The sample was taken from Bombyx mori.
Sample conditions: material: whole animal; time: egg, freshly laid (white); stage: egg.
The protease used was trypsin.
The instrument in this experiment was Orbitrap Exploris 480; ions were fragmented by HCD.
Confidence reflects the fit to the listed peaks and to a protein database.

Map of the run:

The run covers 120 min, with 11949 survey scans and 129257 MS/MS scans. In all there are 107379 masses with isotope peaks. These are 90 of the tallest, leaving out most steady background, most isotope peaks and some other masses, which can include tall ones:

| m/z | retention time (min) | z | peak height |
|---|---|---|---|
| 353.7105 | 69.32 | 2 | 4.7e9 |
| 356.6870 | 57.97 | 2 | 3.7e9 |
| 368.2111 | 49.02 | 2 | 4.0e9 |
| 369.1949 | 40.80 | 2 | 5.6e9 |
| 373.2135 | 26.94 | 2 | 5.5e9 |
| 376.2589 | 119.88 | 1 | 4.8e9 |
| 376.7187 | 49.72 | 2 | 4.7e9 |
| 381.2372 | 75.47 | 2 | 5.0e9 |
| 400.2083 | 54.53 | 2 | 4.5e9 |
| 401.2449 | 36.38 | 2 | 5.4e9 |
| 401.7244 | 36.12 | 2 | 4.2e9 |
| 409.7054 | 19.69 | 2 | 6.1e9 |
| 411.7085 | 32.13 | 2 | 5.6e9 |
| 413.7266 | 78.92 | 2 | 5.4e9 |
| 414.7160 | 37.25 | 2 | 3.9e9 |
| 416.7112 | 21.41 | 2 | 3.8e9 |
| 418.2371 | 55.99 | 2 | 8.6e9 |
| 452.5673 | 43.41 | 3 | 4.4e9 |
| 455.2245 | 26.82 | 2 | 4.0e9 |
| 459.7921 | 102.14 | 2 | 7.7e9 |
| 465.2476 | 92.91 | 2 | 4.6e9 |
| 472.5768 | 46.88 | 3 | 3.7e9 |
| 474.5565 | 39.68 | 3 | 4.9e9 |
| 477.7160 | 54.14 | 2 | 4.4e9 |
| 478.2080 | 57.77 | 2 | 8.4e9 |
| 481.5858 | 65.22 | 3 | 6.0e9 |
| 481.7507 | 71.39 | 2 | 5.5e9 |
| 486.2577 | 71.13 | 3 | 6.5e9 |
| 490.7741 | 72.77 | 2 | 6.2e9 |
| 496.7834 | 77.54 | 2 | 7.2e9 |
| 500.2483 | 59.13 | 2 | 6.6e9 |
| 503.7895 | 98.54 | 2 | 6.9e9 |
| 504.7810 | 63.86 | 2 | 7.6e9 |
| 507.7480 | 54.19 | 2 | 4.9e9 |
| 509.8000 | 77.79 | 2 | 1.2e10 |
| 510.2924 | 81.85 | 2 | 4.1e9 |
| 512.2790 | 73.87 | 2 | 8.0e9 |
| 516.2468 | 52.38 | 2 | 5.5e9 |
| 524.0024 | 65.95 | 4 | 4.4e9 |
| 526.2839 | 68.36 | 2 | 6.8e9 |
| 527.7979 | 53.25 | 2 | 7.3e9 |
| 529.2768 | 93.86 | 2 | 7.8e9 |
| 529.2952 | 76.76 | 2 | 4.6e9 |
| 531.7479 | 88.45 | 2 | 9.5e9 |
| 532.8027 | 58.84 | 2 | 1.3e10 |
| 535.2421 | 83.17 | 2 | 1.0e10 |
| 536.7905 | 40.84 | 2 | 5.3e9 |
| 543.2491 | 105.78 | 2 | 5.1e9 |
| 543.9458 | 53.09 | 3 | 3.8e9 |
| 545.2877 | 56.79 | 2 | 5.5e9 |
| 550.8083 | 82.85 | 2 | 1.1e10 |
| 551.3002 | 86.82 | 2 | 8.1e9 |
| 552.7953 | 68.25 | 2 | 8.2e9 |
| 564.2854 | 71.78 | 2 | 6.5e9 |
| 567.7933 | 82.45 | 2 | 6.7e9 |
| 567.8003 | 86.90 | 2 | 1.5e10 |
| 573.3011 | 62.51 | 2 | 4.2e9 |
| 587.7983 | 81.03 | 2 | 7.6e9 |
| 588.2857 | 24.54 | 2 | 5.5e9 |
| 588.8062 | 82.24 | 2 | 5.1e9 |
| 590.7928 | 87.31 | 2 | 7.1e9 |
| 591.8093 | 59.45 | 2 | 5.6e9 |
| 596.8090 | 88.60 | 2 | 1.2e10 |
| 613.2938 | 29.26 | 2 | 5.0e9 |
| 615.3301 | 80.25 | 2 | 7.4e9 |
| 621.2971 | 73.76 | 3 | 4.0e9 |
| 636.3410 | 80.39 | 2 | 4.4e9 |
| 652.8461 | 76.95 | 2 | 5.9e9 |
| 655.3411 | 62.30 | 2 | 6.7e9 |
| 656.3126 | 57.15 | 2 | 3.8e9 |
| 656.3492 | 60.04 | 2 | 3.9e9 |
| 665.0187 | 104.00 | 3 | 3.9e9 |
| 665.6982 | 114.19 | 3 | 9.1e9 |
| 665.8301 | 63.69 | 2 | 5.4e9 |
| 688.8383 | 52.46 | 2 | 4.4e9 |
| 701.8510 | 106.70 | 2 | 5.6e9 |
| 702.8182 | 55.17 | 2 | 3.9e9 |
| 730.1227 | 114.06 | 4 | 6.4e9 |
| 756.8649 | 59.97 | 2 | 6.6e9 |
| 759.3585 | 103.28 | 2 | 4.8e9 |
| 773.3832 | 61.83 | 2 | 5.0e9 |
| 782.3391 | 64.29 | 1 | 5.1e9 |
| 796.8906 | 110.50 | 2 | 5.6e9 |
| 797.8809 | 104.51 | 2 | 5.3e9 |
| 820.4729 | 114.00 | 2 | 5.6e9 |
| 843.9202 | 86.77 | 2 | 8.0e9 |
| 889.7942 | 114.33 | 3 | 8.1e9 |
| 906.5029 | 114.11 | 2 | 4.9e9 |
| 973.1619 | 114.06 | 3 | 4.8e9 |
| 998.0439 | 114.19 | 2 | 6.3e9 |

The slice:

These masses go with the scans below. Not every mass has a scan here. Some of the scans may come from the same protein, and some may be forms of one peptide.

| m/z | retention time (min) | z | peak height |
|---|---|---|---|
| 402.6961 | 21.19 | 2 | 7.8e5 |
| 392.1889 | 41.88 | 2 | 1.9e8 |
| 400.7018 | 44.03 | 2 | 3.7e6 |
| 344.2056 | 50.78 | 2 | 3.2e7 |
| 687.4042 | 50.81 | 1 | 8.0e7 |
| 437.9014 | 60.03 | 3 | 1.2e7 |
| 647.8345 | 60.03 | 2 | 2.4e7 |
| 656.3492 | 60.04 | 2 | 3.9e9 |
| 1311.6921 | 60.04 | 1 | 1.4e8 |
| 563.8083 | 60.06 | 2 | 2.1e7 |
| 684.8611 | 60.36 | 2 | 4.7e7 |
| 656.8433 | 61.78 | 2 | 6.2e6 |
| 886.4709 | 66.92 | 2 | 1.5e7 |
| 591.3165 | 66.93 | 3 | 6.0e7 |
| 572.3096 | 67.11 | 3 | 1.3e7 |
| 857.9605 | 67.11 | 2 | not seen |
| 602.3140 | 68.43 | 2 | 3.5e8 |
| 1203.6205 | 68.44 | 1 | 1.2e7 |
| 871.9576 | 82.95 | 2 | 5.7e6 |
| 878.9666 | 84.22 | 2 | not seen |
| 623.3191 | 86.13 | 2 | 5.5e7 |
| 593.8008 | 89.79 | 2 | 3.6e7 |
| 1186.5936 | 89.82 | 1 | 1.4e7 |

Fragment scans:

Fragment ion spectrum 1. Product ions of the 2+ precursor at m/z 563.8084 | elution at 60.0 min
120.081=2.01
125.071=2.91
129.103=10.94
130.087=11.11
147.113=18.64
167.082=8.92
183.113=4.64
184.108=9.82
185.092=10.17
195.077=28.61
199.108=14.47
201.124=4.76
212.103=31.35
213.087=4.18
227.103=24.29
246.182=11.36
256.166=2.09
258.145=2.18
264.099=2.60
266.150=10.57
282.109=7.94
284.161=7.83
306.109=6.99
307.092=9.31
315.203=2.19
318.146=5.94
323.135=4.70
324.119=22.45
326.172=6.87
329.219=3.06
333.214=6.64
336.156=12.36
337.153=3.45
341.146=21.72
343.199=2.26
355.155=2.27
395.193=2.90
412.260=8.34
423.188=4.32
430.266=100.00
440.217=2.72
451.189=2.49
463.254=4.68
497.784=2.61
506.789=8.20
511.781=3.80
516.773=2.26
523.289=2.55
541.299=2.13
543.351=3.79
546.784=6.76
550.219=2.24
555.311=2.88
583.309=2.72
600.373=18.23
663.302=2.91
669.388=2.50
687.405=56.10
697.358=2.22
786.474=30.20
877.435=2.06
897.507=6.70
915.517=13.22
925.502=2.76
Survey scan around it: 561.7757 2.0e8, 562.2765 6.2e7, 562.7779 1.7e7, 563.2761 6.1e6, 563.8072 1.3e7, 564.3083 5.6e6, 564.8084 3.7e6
Plausible peptides: {"NPEVSGIPSVK": 0.99}
Annotation: 430.27 = y4; 687.41 = y7; 212.10 = b2; 786.47 = y8; 195.08 = b2-NH3; 227.10 = int. PE; 324.12 = b3-NH3; 341.15 = b3; 147.11 = y1; 600.37 = y6; 199.11 = int. PE-CO; 915.52 = y9; 246.18 = y2; 130.09 = y1-NH3; 129.10 = y1-H2O; 266.15 = int. PSV-H2O; 185.09 = int. PS; 184.11 = a2; 167.08 = int. PS-H2O; 412.26 = y4-H2O; 506.79 = y10(2+); 284.16 = int. PSV; 326.17 = int. PEV; 897.51 = y9-H2O; 333.21 = y3; 323.14 = b3-H2O; 423.19 = b4-NH3; 543.35 = y5; 583.31 = int. PEVSGI; 440.22 = b4; 497.78 = y10-H2O(2+); 697.36 = b7; 315.20 = y3-H2O; 258.15 = int. SGI

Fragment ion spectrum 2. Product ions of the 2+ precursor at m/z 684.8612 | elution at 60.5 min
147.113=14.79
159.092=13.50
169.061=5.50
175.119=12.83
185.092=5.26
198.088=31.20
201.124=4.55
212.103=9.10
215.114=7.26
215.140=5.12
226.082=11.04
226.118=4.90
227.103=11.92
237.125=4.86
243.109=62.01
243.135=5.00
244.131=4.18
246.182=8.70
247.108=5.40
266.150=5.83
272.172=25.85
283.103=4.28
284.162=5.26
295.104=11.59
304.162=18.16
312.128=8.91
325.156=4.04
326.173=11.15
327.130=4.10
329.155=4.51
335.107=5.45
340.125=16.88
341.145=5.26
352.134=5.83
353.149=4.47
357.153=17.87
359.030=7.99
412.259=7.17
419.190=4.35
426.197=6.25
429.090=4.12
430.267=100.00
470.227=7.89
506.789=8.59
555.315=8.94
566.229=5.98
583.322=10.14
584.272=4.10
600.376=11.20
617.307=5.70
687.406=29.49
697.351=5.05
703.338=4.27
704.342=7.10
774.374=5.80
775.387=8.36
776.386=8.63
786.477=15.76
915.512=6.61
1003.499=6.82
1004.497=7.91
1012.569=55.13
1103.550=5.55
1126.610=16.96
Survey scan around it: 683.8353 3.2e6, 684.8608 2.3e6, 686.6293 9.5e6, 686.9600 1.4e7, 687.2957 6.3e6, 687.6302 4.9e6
Relative to scan 1, the neutral mass is about 242.11 Da heavier. The peaks in common include scan 1's y1, y2, y4, y6, y7, y8, y9 and y10(2+).
Plausible peptides: {"(+57.02)-GQNPEVSGIPSVK": 0.60, "anything else": 0.40}
Annotation: 430.27 = y4; 243.11 = b2; 1012.57 = y10; 687.41 = y7; 357.15 = b3; 1126.61 = y11; 340.13 = b3-NH3; 786.48 = y8; 147.11 = y1; 227.10 = int. PE; 600.38 = y6; 326.17 = int. PEV; 226.08 = b2-NH3; 212.10 = int. NP; 246.18 = y2; 506.79 = y10(2+); 470.23 = int. PEVSG; 215.11 = a2; 412.26 = y4-H2O; 915.51 = y9; 566.23 = b5-NH3; 266.15 = int. PSV-H2O; 185.09 = int. PS; 284.16 = int. PSV; 341.15 = int. NPE; 226.12 = int. VSG-H2O; 329.16 = a3; 244.13 = int. VSG

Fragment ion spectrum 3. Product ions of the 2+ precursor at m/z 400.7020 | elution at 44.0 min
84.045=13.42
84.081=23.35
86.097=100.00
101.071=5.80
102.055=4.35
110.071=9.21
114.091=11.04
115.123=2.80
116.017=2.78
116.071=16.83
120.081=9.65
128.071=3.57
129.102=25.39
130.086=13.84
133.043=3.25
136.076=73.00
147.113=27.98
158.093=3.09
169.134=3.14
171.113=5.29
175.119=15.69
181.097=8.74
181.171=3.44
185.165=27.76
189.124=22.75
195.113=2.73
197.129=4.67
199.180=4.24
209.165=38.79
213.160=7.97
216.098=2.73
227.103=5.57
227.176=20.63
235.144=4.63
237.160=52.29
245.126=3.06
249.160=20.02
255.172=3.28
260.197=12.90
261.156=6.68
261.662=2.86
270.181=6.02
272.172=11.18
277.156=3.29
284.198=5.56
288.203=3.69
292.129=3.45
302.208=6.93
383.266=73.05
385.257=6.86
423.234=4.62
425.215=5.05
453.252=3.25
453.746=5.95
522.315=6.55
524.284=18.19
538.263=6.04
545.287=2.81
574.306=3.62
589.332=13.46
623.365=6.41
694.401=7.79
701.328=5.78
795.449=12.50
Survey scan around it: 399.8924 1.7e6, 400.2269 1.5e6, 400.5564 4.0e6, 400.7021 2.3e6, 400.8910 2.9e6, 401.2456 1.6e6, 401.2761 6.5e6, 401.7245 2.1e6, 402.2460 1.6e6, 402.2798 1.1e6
Plausible peptides: {"VPVTC(+57.02)QP": 0.90}
Annotation: 116.07 = y1; 84.05 = imm. Q-NH3; 101.07 = imm. Q; 701.33 = y6; 227.10 = y2-NH3; 197.13 = b2; 133.04 = imm. C(cam); 169.13 = a2

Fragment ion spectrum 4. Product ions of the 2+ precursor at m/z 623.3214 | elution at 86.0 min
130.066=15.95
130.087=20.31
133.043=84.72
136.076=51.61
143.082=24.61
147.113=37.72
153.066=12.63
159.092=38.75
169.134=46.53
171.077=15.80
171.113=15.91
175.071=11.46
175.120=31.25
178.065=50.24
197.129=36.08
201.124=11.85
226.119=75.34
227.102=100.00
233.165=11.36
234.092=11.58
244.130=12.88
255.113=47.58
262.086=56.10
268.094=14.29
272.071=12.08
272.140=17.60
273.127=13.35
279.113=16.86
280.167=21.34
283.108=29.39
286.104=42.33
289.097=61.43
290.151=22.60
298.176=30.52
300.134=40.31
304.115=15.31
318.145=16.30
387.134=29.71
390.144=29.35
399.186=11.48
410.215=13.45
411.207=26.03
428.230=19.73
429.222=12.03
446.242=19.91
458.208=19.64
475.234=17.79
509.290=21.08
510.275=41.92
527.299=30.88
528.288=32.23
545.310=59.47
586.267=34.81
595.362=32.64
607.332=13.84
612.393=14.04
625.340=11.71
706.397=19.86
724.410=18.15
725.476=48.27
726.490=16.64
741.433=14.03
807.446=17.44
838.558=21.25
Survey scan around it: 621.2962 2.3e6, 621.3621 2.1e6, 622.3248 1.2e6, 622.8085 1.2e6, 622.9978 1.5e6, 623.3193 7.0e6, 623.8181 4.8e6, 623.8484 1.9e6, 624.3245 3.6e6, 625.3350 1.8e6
Plausible peptides: {"(+42.01)-QFKVPVTC(+57.02)QP": 0.80, "anything else": 0.20}
Annotation: 227.10 = y2-NH3; 133.04 = imm. C(cam); 226.12 = y2-H2O; 545.31 = b4; 300.13 = b2-H2O; 586.27 = y5-H2O; 528.29 = b4-NH3; 527.30 = b4-H2O; 298.18 = int. PVT; 387.13 = y3-NH3; 390.14 = int. TC(+57.02)Q; 143.08 = a1; 290.15 = a2; 280.17 = int. PVT-H2O; 446.24 = b3; 428.23 = b3-H2O; 458.21 = int. PVTC(+57.02); 724.41 = b6-NH3; 318.15 = b2; 171.08 = b1; 741.43 = b6; 244.13 = y2; 625.34 = b5-NH3

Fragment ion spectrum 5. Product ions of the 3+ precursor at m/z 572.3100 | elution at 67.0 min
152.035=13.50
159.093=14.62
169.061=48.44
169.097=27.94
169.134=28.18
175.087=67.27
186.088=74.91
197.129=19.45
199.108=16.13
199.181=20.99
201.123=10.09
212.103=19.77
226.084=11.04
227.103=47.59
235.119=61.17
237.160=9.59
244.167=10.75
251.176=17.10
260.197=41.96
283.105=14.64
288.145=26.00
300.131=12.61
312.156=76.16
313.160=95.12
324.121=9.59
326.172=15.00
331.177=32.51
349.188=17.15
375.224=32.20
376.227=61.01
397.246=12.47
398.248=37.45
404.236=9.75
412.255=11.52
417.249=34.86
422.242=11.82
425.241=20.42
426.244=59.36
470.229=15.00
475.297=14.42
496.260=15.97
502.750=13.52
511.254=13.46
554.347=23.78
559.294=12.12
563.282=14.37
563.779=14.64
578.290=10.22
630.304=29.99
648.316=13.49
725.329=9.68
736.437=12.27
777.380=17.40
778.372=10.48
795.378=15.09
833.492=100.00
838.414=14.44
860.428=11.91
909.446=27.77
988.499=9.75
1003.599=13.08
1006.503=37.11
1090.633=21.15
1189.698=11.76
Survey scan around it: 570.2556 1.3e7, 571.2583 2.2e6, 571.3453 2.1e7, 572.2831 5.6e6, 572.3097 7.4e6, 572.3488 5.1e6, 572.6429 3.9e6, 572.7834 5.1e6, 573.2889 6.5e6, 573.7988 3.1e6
Plausible peptides: {"GQNPEVSGIPSVKQFK": 0.99}
Annotation: 833.49 = y7; 186.09 = b2; 169.06 = b2-NH3; 417.25 = y7(2+); 1090.63 = y10; 326.17 = int. PEV; 470.23 = int. PEVSG; 283.11 = b3-NH3; 1003.60 = y9; 300.13 = b3; 397.25 = int. IPSV; 736.44 = y6; 422.24 = y3; 1189.70 = y11; 412.26 = int. PSVK

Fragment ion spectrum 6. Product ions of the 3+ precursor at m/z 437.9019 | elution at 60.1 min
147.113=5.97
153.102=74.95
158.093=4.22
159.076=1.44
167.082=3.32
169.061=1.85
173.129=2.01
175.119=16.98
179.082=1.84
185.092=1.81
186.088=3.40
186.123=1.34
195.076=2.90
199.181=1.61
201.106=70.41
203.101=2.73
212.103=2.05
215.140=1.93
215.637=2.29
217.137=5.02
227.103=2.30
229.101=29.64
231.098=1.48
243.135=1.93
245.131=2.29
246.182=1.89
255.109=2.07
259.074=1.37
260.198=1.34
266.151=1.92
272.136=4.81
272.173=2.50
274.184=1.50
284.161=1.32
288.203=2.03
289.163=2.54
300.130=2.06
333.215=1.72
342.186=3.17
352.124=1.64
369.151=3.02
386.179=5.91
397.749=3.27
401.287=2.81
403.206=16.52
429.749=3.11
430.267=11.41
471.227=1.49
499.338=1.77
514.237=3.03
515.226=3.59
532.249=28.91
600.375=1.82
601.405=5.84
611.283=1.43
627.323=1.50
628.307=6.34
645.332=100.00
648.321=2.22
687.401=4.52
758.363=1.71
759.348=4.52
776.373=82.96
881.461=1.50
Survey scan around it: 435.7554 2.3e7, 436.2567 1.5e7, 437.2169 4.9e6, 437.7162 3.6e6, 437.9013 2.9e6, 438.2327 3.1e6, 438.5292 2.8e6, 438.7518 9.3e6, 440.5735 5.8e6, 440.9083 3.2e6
Against scan 1, this peptide measures about 185.08 Da heavier. The two peak together, so the shorter may have broken off the longer in the ion source. Shared peaks include scan 1's y1, y2, y3, y4, y6 and y7.
Plausible peptides: {"GQNPEVSGIPSVK": 0.90}
Annotation: 430.27 = y4; 147.11 = y1; 272.14 = a3; 687.40 = y7; 158.09 = a2; 186.09 = b2; 215.64 = y4(2+); 300.13 = b3; 246.18 = y2; 169.06 = b2-NH3; 600.38 = y6; 333.22 = y3

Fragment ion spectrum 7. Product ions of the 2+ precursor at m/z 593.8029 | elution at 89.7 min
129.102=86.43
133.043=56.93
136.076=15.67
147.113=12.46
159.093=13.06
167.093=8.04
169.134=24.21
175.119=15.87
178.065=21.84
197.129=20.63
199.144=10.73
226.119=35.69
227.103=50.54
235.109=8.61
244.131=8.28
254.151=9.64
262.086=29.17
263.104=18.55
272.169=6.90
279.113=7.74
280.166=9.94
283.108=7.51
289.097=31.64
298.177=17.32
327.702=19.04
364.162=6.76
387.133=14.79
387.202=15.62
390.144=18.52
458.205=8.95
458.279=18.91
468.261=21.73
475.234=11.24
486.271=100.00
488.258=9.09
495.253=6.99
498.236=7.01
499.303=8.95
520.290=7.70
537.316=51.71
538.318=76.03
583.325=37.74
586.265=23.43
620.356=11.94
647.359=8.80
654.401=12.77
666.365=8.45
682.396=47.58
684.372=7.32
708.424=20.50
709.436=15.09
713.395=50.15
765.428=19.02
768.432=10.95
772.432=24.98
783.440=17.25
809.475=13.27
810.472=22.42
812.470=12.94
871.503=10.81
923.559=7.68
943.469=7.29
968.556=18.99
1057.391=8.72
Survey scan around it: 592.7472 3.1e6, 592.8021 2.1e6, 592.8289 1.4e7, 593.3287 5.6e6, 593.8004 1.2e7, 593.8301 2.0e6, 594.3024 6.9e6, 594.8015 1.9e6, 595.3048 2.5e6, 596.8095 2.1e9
Plausible peptides: {"(-17.03)-QFKVPVTC(+57.02)QP": 0.99}
Annotation: 486.27 = b4; 133.04 = imm. C(cam); 227.10 = y2-NH3; 682.40 = b6; 583.33 = b5; 226.12 = y2-H2O; 586.27 = y5-H2O; 468.26 = b4-H2O; 765.43 = b7-H2O; 458.28 = a4; 390.14 = int. TC(+57.02)Q; 298.18 = int. PVT; 783.44 = b7; 387.20 = b3; 387.13 = y3-NH3; 654.40 = a6; 280.17 = int. PVT-H2O; 458.21 = int. PVTC(+57.02); 244.13 = y2; 943.47 = b8
Looks chimeric with: RTGAIVDVPVGEQILGR/3 at m/z 594.01, with 175.12 = y1; 499.30 = b5; 713.40 = b7; 772.43 = y7; 871.50 = y8; 968.56 = y9

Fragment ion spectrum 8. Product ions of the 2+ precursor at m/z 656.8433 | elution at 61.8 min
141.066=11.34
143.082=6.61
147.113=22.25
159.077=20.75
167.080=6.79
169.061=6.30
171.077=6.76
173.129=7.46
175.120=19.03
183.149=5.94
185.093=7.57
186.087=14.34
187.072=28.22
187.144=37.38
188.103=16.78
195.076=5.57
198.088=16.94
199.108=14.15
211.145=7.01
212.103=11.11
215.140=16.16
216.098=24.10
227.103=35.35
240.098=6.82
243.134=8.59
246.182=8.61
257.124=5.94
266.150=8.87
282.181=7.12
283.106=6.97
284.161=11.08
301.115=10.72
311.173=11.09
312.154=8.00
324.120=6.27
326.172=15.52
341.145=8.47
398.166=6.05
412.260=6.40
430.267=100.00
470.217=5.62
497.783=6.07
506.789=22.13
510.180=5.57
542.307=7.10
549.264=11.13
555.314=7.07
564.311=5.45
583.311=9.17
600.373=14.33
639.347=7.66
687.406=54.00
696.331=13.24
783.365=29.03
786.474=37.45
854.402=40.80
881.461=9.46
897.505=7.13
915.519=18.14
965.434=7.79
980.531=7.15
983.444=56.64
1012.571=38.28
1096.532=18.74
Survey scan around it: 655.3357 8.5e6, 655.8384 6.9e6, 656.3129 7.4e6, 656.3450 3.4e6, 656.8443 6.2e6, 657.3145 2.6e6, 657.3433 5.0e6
Relative to scan 6, this peptide measures about 0.99 Da heavier. The peaks in common include that scan's b2, y1, y2, y4, y6 and y7. Shifted by that mass: that scan's b3 to 301.12.
Plausible peptides: {"GQN(+0.98)PEVSGIPSVK": 0.85, "GQ(+0.98)NPEVSGIPSVK": 0.10}
Positional isomers that this scan does not fully resolve.
Annotation (top candidate): 430.27 = y4; 687.41 = y7; 1012.57 = y10; 786.47 = y8; 147.11 = y1; 506.79 = y10(2+); 915.52 = y9; 326.17 = int. PEV; 186.09 = b2; 600.37 = y6; 284.16 = int. PSV; 301.12 = b3; 583.31 = int. PEVSGI; 266.15 = int. PSV-H2O; 246.18 = y2; 341.15 = int. QN(+0.98)P; 897.51 = y9-H2O; 283.11 = b3-H2O; 412.26 = y4-H2O; 169.06 = b2-NH3; 497.78 = y10-H2O(2+); 398.17 = b4; 510.18 = b5-NH3

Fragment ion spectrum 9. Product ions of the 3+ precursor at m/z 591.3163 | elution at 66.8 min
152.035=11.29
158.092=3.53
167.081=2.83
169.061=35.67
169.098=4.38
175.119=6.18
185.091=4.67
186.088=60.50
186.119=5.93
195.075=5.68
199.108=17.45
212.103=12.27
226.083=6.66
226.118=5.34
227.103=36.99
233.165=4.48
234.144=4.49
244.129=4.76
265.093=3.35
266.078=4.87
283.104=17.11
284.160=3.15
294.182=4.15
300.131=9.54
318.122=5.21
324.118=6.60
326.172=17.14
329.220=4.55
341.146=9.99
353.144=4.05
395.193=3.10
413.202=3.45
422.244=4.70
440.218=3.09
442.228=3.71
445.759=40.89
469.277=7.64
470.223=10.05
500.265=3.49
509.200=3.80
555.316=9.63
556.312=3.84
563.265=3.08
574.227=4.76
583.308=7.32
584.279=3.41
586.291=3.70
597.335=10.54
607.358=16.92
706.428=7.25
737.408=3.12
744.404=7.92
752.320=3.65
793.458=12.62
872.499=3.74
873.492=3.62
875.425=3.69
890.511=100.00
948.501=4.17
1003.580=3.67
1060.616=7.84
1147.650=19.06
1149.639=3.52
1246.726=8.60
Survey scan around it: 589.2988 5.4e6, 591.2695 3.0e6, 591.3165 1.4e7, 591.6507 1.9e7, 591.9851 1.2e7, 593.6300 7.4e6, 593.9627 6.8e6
Against scan 5, the neutral mass is about 57.02 Da heavier. The peaks in common include scan 5's b2, b3 and y3. Shifted by that mass, divided by the ion's charge: scan 5's y6 to 793.46, y7 to 890.51, y7(2+) to 445.76, y9 to 1060.62, y10 to 1147.65.
Plausible peptides: {"GQNPEVSGIPSVK(+57.02)QFK": 0.90}
Annotation: 890.51 = y7; 186.09 = b2; 445.76 = y7(2+); 227.10 = int. PE; 169.06 = b2-NH3; 1147.65 = y10; 199.11 = int. PE-CO; 326.17 = int. PEV; 283.10 = b3-NH3; 607.36 = y4; 793.46 = y6; 212.10 = int. NP; 597.34 = int. PSVK(+57.02)Q; 470.22 = int. PEVSG; 341.15 = int. NPE; 300.13 = b3; 1246.73 = y11; 744.40 = int. PSVK(+57.02)QF; 1060.62 = y9; 469.28 = int. PSVK(+57.02); 583.31 = int. PEVSGI; 706.43 = y5; 226.12 = int. VSG-H2O; 244.13 = int. VSG; 422.24 = y3; 185.09 = int. PS; 294.18 = y2; 509.20 = b5-NH3; 872.50 = y7-H2O; 752.32 = b8-NH3; 873.49 = y7-NH3; 158.09 = a2; 413.20 = int. PEVS; 284.16 = int. PSV; 440.22 = int. NPEV; 167.08 = int. PS-H2O

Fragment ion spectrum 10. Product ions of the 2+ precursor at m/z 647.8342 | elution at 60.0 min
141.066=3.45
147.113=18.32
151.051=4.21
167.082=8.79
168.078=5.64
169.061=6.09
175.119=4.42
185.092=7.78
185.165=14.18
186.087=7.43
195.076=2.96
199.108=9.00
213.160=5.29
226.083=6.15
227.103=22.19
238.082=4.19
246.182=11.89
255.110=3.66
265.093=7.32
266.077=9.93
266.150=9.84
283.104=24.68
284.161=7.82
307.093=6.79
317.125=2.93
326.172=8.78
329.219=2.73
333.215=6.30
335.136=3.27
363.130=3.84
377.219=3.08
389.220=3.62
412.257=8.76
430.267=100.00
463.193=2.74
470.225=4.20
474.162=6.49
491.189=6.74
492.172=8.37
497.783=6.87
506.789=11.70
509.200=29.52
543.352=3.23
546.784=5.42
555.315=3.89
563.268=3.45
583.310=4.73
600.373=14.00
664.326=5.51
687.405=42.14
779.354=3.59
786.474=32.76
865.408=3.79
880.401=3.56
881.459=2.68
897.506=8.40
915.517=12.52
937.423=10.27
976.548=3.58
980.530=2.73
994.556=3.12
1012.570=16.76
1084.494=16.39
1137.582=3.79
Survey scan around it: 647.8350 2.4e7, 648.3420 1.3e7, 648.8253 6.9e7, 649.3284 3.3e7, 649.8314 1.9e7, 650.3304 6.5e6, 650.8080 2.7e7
Compared with scan 6, the neutral mass is about 17.03 Da lighter. The peaks in common include that scan's b2, y1, y2, y3, y4, y6 and y7. Moved by the same mass: scan 6's b3 to 283.10.
Plausible peptides: {"GQN(-17.03)PEVSGIPSVK": 0.70, "anything else": 0.30}
Annotation: 430.27 = y4; 687.41 = y7; 786.47 = y8; 509.20 = b5; 283.10 = b3; 227.10 = int. PE; 147.11 = y1; 1012.57 = y10; 600.37 = y6; 915.52 = y9; 246.18 = y2; 506.79 = y10(2+); 266.08 = b3-NH3; 266.15 = int. PSV-H2O; 199.11 = int. PE-CO; 167.08 = int. N(-17.03)P-CO; 326.17 = int. PEV; 412.26 = y4-H2O; 897.51 = y9-H2O; 492.17 = b5-NH3; 284.16 = int. PSV; 185.09 = int. PS; 186.09 = b2; 265.09 = b3-H2O; 497.78 = y10-H2O(2+); 491.19 = b5-H2O; 333.22 = y3; 226.08 = int. QN(-17.03); 169.06 = b2-NH3; 168.08 = b2-H2O; 546.78 = y11-NH3(2+); 583.31 = int. PEVSGI; 470.23 = int. PEVSG; 363.13 = b4-NH3; 865.41 = b9; 255.11 = a3; 543.35 = y5; 994.56 = y10-H2O; 195.08 = int. N(-17.03)P

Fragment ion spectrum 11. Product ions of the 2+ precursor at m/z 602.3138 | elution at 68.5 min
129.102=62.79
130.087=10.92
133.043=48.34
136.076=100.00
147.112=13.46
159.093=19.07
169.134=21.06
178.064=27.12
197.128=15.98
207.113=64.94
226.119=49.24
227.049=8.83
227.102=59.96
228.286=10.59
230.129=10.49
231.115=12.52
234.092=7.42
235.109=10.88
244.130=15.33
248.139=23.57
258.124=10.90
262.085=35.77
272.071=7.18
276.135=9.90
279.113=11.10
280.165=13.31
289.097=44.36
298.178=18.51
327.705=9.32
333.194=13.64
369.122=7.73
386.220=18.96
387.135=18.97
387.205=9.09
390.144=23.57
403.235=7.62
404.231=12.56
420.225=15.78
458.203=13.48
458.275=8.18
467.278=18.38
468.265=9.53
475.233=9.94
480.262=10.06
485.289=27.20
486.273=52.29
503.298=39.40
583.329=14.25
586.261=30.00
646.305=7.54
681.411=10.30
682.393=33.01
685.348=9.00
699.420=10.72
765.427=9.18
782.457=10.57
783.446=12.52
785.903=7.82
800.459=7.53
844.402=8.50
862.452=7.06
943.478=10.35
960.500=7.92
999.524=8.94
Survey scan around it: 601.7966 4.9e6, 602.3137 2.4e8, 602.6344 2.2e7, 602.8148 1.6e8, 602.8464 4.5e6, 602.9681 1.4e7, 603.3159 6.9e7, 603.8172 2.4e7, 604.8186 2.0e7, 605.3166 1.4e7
Against scan 7, this peptide measures about 17.02 Da heavier. Shared peaks include scan 7's y2. Shifted by that mass: that scan's b3 to 404.23, b4 to 503.30, b6 to 699.42, b8 to 960.50.
Plausible peptides: {"QFKVPVTC(+57.02)QP": 0.99}
Annotation: 227.10 = y2-NH3; 486.27 = b4-NH3; 226.12 = y2-H2O; 133.04 = imm. C(cam); 503.30 = b4; 682.39 = b6-NH3; 586.26 = y5-H2O; 485.29 = b4-H2O; 248.14 = a2; 390.14 = int. TC(+57.02)Q; 387.14 = y3-NH3; 386.22 = b3-H2O; 298.18 = int. PVT; 244.13 = y2; 583.33 = b5-NH3; 280.17 = int. PVT-H2O; 404.23 = b3; 783.45 = b7-NH3; 258.12 = b2-H2O; 699.42 = b6; 782.46 = b7-H2O; 943.48 = b8-NH3; 681.41 = b6-H2O; 276.14 = b2; 387.21 = b3-NH3; 960.50 = b8

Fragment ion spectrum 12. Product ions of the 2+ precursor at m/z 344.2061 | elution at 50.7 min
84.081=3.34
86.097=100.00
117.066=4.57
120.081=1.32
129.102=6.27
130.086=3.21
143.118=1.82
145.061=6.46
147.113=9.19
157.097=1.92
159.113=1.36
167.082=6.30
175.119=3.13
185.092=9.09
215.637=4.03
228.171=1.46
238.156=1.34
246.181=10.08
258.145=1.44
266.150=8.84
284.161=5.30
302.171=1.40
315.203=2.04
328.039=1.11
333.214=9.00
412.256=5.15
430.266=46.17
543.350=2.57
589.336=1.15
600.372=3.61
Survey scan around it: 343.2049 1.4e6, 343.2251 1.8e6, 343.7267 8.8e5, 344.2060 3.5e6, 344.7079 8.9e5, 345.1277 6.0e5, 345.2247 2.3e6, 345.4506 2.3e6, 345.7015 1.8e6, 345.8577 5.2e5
Compared with scan 1, this peptide measures about 439.20 Da lighter. Shared peaks include scan 1's y1, y2, y3, y4, y5 and y6. Shifted by that mass: scan 1's b7 to 258.15 (b3 here).
Plausible peptides: {"SGIPSVK": 0.99}
Annotation: 86.10 = imm. L/I; 430.27 = y4; 246.18 = y2; 147.11 = y1; 185.09 = int. PS; 333.21 = y3; 266.15 = int. PSV-H2O; 145.06 = b2; 167.08 = int. PS-H2O; 129.10 = y1-H2O; 284.16 = int. PSV; 412.26 = y4-H2O; 117.07 = a2; 215.64 = y4(2+); 600.37 = y6; 84.08 = imm. K-NH3; 130.09 = y1-NH3; 543.35 = y5; 315.20 = y3-H2O; 157.10 = int. PS-CO; 228.17 = y2-H2O; 258.15 = b3

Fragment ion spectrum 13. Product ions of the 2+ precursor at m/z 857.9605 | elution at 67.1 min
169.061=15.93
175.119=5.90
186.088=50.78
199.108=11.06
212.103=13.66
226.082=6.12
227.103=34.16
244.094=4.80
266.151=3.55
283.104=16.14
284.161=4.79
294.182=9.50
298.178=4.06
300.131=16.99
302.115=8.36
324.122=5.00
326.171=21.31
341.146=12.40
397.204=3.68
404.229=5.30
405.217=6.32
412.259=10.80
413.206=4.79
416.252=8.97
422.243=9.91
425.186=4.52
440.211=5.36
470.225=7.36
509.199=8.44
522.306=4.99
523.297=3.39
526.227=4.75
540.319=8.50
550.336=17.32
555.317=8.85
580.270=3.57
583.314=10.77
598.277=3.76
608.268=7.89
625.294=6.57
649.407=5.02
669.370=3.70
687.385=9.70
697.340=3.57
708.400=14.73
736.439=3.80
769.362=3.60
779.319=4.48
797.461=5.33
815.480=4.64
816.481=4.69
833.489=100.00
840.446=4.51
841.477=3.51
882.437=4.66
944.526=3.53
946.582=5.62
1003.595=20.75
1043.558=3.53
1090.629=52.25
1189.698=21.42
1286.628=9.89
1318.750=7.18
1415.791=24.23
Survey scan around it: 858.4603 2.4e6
The same neutral mass as scan 5, in a different charge state and at about the same time. The peaks in common include that scan's b2, b3, y3, y6, y7, y9, y10 and y11.
Plausible peptides: {"GQNPEVSGIPSVKQFK": 0.99}
Annotation: 833.49 = y7; 1090.63 = y10; 186.09 = b2; 227.10 = int. PE; 1415.79 = y13; 1189.70 = y11; 326.17 = int. PEV; 1003.60 = y9; 550.34 = y4; 300.13 = b3; 283.10 = b3-NH3; 169.06 = b2-NH3; 708.40 = y13(2+); 212.10 = int. NP; 341.15 = int. NPE; 199.11 = int. PE-CO; 412.26 = int. PSVK; 583.31 = int. PEVSGI; 422.24 = y3; 687.39 = int. PSVKQF; 294.18 = y2; 540.32 = int. PSVKQ; 509.20 = b5-NH3; 608.27 = b6-NH3; 470.23 = int. PEVSG; 1318.75 = y12; 625.29 = b6; 405.22 = y3-NH3; 946.58 = y8; 404.23 = y3-H2O; 649.41 = y5; 413.21 = int. PEVS; 284.16 = int. PSV; 526.23 = b5; 816.48 = y7-H2O 13C; 882.44 = b9; 815.48 = y7-H2O; 298.18 = int. IPS; 736.44 = y6; 266.15 = int. PSV-H2O

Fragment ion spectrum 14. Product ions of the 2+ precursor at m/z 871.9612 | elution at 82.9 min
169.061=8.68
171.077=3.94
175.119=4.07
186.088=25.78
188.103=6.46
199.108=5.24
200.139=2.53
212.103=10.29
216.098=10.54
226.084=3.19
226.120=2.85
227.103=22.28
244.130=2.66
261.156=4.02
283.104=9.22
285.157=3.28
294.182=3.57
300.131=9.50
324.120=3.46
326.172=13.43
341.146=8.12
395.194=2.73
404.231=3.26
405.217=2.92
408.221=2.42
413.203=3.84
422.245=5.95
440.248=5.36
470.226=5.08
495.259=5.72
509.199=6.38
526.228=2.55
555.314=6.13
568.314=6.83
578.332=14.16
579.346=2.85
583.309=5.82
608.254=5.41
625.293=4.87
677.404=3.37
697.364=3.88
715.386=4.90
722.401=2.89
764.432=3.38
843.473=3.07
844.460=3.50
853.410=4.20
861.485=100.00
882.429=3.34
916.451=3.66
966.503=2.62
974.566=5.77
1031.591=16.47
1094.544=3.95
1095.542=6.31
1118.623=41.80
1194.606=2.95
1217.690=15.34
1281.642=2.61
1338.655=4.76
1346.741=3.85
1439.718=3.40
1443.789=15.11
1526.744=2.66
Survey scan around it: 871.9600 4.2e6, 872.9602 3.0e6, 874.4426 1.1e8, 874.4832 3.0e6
Compared with scan 5, the neutral mass is about 28.00 Da heavier. Shared peaks include scan 5's b2, b3 and y3. Moved by the same mass: scan 5's y6 to 764.43, y7 to 861.49, y9 to 1031.59, y10 to 1118.62, y11 to 1217.69.
Plausible peptides: {"GQNPEVSGIPSVK(+27.99)QFK": 0.90}
Annotation: 861.49 = y7; 1118.62 = y10; 186.09 = b2; 227.10 = int. PE; 1031.59 = y9; 1217.69 = y11; 1443.79 = y13; 578.33 = y4; 326.17 = int. PEV; 212.10 = int. NP; 300.13 = b3; 283.10 = b3-NH3; 169.06 = b2-NH3; 341.15 = int. NPE; 568.31 = int. PSVK(+27.99)Q; 509.20 = b5-NH3; 422.25 = y3; 583.31 = int. PEVSGI; 974.57 = y8; 440.25 = int. PSVK(+27.99); 199.11 = int. PE-CO; 470.23 = int. PEVSG; 625.29 = b6; 1346.74 = y12; 413.20 = int. PEVS; 294.18 = y2; 844.46 = y7-NH3; 764.43 = y6; 677.40 = y5; 882.43 = b9; 285.16 = int. K(+27.99)Q; 404.23 = y3-H2O; 843.47 = y7-H2O; 405.22 = y3-NH3; 722.40 = y13(2+); 226.12 = int. VSG-H2O; 244.13 = int. VSG; 526.23 = b5

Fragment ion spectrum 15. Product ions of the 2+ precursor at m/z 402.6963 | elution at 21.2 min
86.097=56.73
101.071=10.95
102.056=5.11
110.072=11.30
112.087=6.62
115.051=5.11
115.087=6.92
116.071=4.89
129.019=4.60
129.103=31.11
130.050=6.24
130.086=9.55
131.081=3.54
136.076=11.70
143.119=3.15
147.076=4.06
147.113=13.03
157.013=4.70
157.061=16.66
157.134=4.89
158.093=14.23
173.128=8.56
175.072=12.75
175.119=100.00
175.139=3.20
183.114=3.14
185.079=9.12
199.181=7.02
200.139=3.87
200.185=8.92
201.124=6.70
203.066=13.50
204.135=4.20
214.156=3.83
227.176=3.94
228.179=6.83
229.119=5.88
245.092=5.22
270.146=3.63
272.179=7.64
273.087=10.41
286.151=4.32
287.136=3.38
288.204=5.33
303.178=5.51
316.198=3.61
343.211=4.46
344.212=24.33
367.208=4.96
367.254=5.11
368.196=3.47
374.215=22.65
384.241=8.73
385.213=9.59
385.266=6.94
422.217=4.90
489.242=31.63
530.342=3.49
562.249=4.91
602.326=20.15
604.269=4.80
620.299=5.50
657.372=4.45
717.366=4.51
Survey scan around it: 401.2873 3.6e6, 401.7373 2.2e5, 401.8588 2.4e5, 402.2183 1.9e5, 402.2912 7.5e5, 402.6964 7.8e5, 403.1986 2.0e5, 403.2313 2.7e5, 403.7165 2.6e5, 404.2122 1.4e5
Plausible peptides: {"SDLDAQR": 0.99}
Annotation: 175.12 = y1; 86.10 = imm. L/I; 489.24 = y4; 374.22 = y3; 602.33 = y5; 158.09 = y1-NH3; 203.07 = b2; 175.07 = a2; 101.07 = imm. Q; 201.12 = int. DL-CO; 112.09 = imm. R-NH3; 229.12 = int. DL; 303.18 = y2; 286.15 = y2-NH3

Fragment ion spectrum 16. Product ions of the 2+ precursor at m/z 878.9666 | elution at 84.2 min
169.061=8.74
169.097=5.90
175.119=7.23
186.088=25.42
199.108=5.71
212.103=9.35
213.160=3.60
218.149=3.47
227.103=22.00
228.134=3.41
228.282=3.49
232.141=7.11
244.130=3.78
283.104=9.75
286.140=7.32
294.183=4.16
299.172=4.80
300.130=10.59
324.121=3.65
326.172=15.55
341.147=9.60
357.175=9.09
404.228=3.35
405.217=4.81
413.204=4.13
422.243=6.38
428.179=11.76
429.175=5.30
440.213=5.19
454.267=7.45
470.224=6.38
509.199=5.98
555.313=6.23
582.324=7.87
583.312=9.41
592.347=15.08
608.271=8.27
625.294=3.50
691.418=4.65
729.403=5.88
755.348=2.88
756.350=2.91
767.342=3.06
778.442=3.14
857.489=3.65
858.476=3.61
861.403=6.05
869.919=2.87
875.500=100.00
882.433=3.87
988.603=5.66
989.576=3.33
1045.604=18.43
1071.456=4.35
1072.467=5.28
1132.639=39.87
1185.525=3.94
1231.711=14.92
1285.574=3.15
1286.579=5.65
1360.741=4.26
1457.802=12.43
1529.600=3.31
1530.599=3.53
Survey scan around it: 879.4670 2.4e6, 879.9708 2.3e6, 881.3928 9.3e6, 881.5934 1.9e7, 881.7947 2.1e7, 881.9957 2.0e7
Relative to scan 9, this peptide measures about 15.01 Da lighter. Recurring here: scan 9's b2, b3, y2 and y3. Shifted by that mass: scan 9's y4 to 592.35, y5 to 691.42, y6 to 778.44, y7 to 875.50, y9 to 1045.60.
Plausible peptides: {"GQNPEVSGIPSVK(+42.01)QFK": 0.90}
Annotation: 875.50 = y7; 1132.64 = y10; 186.09 = b2; 227.10 = int. PE; 1045.60 = y9; 326.17 = int. PEV; 592.35 = y4; 1231.71 = y11; 1457.80 = y13; 300.13 = b3; 283.10 = b3-NH3; 341.15 = int. NPE; 583.31 = int. PEVSGI; 212.10 = int. NP; 169.06 = b2-NH3; 608.27 = b6-NH3; 582.32 = int. PSVK(+42.01)Q; 454.27 = int. PSVK(+42.01); 422.24 = y3; 470.22 = int. PEVSG; 509.20 = b5-NH3; 729.40 = y13(2+); 199.11 = int. PE-CO; 440.21 = int. NPEV; 405.22 = y3-NH3; 299.17 = int. K(+42.01)Q; 691.42 = y5; 1360.74 = y12; 294.18 = y2; 413.20 = int. PEVS; 882.43 = b9; 244.13 = int. VSG; 857.49 = y7-H2O; 858.48 = y7-NH3; 625.29 = b6; 404.23 = y3-H2O; 778.44 = y6

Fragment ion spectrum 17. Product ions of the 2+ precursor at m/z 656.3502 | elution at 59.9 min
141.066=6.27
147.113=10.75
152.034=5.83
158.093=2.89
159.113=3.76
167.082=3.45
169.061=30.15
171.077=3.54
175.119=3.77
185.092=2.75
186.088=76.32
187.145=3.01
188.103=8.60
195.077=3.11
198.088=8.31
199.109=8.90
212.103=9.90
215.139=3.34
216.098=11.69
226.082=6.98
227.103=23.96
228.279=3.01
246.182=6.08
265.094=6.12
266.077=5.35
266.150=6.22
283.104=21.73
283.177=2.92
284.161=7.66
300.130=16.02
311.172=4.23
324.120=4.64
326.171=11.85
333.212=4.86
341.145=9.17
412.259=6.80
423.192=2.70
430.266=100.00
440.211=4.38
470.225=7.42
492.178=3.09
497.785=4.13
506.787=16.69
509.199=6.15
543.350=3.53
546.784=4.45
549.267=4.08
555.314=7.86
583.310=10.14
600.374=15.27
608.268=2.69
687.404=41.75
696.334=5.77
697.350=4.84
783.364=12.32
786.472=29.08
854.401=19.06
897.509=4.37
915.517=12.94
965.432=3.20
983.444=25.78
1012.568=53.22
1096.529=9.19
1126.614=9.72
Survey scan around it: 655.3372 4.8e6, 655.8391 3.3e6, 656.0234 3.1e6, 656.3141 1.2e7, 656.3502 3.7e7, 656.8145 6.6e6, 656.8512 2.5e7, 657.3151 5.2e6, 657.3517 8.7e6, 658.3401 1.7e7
Same neutral mass as scan 6, in a different charge state and at about the same time. Shared peaks include that scan's b2, b3, y1, y2, y3, y4, y6 and y7.
Plausible peptides: {"GQNPEVSGIPSVK": 0.99}
Annotation: 430.27 = y4; 186.09 = b2; 1012.57 = y10; 687.40 = y7; 169.06 = b2-NH3; 786.47 = y8; 227.10 = int. PE; 283.10 = b3-NH3; 506.79 = y10(2+); 300.13 = b3; 600.37 = y6; 915.52 = y9; 326.17 = int. PEV; 147.11 = y1; 583.31 = int. PEVSGI; 212.10 = int. NP; 1126.61 = y11; 341.15 = int. NPE; 199.11 = int. PE-CO; 284.16 = int. PSV; 470.23 = int. PEVSG; 412.26 = y4-H2O; 266.15 = int. PSV-H2O; 509.20 = b5-NH3; 246.18 = y2; 333.21 = y3; 440.21 = int. NPEV; 897.51 = y9-H2O; 497.79 = y10-H2O(2+); 543.35 = y5; 167.08 = int. PS-H2O; 158.09 = a2; 185.09 = int. PS; 608.27 = b6-NH3
Looks chimeric with: NTIEASFSSAER/2 at m/z 656.32, with 175.12 = y1; 216.10 = b2; 549.27 = y5; 696.33 = y6; 783.36 = y7; 854.40 = y8; 983.44 = y9; 1096.53 = y10

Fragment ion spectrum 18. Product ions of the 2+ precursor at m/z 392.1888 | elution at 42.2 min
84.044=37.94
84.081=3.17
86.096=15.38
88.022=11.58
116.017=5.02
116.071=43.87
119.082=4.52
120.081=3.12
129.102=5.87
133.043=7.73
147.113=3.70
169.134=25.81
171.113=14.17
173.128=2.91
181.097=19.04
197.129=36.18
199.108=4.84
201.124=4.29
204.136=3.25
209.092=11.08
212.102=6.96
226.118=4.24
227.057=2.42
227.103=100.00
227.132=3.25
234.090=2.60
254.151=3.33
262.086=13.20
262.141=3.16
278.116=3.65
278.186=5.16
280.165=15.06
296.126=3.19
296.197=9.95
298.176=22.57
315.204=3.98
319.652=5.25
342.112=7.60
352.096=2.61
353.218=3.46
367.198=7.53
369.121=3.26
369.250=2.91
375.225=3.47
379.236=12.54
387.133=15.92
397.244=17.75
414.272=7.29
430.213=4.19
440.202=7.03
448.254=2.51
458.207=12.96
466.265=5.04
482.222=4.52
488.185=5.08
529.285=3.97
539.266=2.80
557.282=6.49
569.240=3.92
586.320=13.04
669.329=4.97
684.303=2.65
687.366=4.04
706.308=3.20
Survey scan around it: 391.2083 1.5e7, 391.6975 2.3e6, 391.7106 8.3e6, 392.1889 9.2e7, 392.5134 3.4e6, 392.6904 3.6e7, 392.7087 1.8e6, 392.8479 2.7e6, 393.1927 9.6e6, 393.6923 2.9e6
Relative to scan 3, the neutral mass is about 17.03 Da lighter. Recurring here: scan 3's b2 and y1. Shifted by that mass: that scan's y6 to 684.30.
Plausible peptides: {"VPVTC(+57.02)Q(-17.03)P": 0.90}
Annotation: 227.10 = y2; 116.07 = y1; 197.13 = b2; 169.13 = a2; 298.18 = int. PVT; 397.24 = b4; 387.13 = y3; 280.17 = int. PVT-H2O; 262.09 = int. TC(+57.02); 458.21 = int. PVTC(+57.02); 379.24 = b4-H2O; 209.09 = y2-H2O; 296.20 = b3; 133.04 = imm. C(cam); 278.19 = b3-H2O; 488.19 = y4; 201.12 = int. VT; 569.24 = y5-H2O; 369.12 = y3-H2O; 173.13 = int. VT-CO; 369.25 = a4; 539.27 = b5-H2O; 684.30 = y6; 234.09 = int. TC(+57.02)-CO

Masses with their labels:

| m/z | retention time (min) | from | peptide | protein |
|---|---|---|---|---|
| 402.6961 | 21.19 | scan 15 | SDLDAQR | Ras-related protein Rab-14 (A0A8R2AMG7) |
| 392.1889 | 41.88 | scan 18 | VPVTC(+57.02)Q(-17.03)P | VG |
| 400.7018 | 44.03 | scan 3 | VPVTC(+57.02)QP | VG |
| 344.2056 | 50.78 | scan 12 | SGIPSVK | VG |
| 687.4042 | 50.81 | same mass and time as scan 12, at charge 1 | SGIPSVK | VG |
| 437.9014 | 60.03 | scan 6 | GQNPEVSGIPSVK | VG |
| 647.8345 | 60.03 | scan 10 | GQN(-17.03)PEVSGIPSVK (uncertain) | VG, if the peptide is right |
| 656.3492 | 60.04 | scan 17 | GQNPEVSGIPSVK | VG |
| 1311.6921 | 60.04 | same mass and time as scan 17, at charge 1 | GQNPEVSGIPSVK | VG |
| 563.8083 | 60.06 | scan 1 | NPEVSGIPSVK | VG |
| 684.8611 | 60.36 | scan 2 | (+57.02)-GQNPEVSGIPSVK (uncertain) | VG, if the peptide is right |
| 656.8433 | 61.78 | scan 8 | GQN(+0.98)PEVSGIPSVK (site uncertain) | VG |
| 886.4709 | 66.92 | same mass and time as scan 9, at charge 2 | GQNPEVSGIPSVK(+57.02)QFK | VG |
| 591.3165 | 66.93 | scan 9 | GQNPEVSGIPSVK(+57.02)QFK | VG |
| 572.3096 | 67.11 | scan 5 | GQNPEVSGIPSVKQFK | VG |
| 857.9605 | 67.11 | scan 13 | GQNPEVSGIPSVKQFK | VG |
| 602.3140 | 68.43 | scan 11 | QFKVPVTC(+57.02)QP | VG |
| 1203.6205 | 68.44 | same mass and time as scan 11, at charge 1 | QFKVPVTC(+57.02)QP | VG |
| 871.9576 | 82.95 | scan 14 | GQNPEVSGIPSVK(+27.99)QFK | VG |
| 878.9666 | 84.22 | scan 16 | GQNPEVSGIPSVK(+42.01)QFK | VG |
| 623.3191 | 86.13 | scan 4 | (+42.01)-QFKVPVTC(+57.02)QP (uncertain) | VG, if the peptide is right |
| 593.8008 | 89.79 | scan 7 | (-17.03)-QFKVPVTC(+57.02)QP | VG |
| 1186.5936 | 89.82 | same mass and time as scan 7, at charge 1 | (-17.03)-QFKVPVTC(+57.02)QP | VG |

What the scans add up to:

- Scans 1, 3, 5, 6, 7, 8, 9, 11, 12, 13, 14, 16, 17 and 18: 6 peptides of Vitellogenin (VG, Q27309). These scans cover residues 1760-1782 of its 1782 residues. Scans 2, 4 and 10 may belong here too.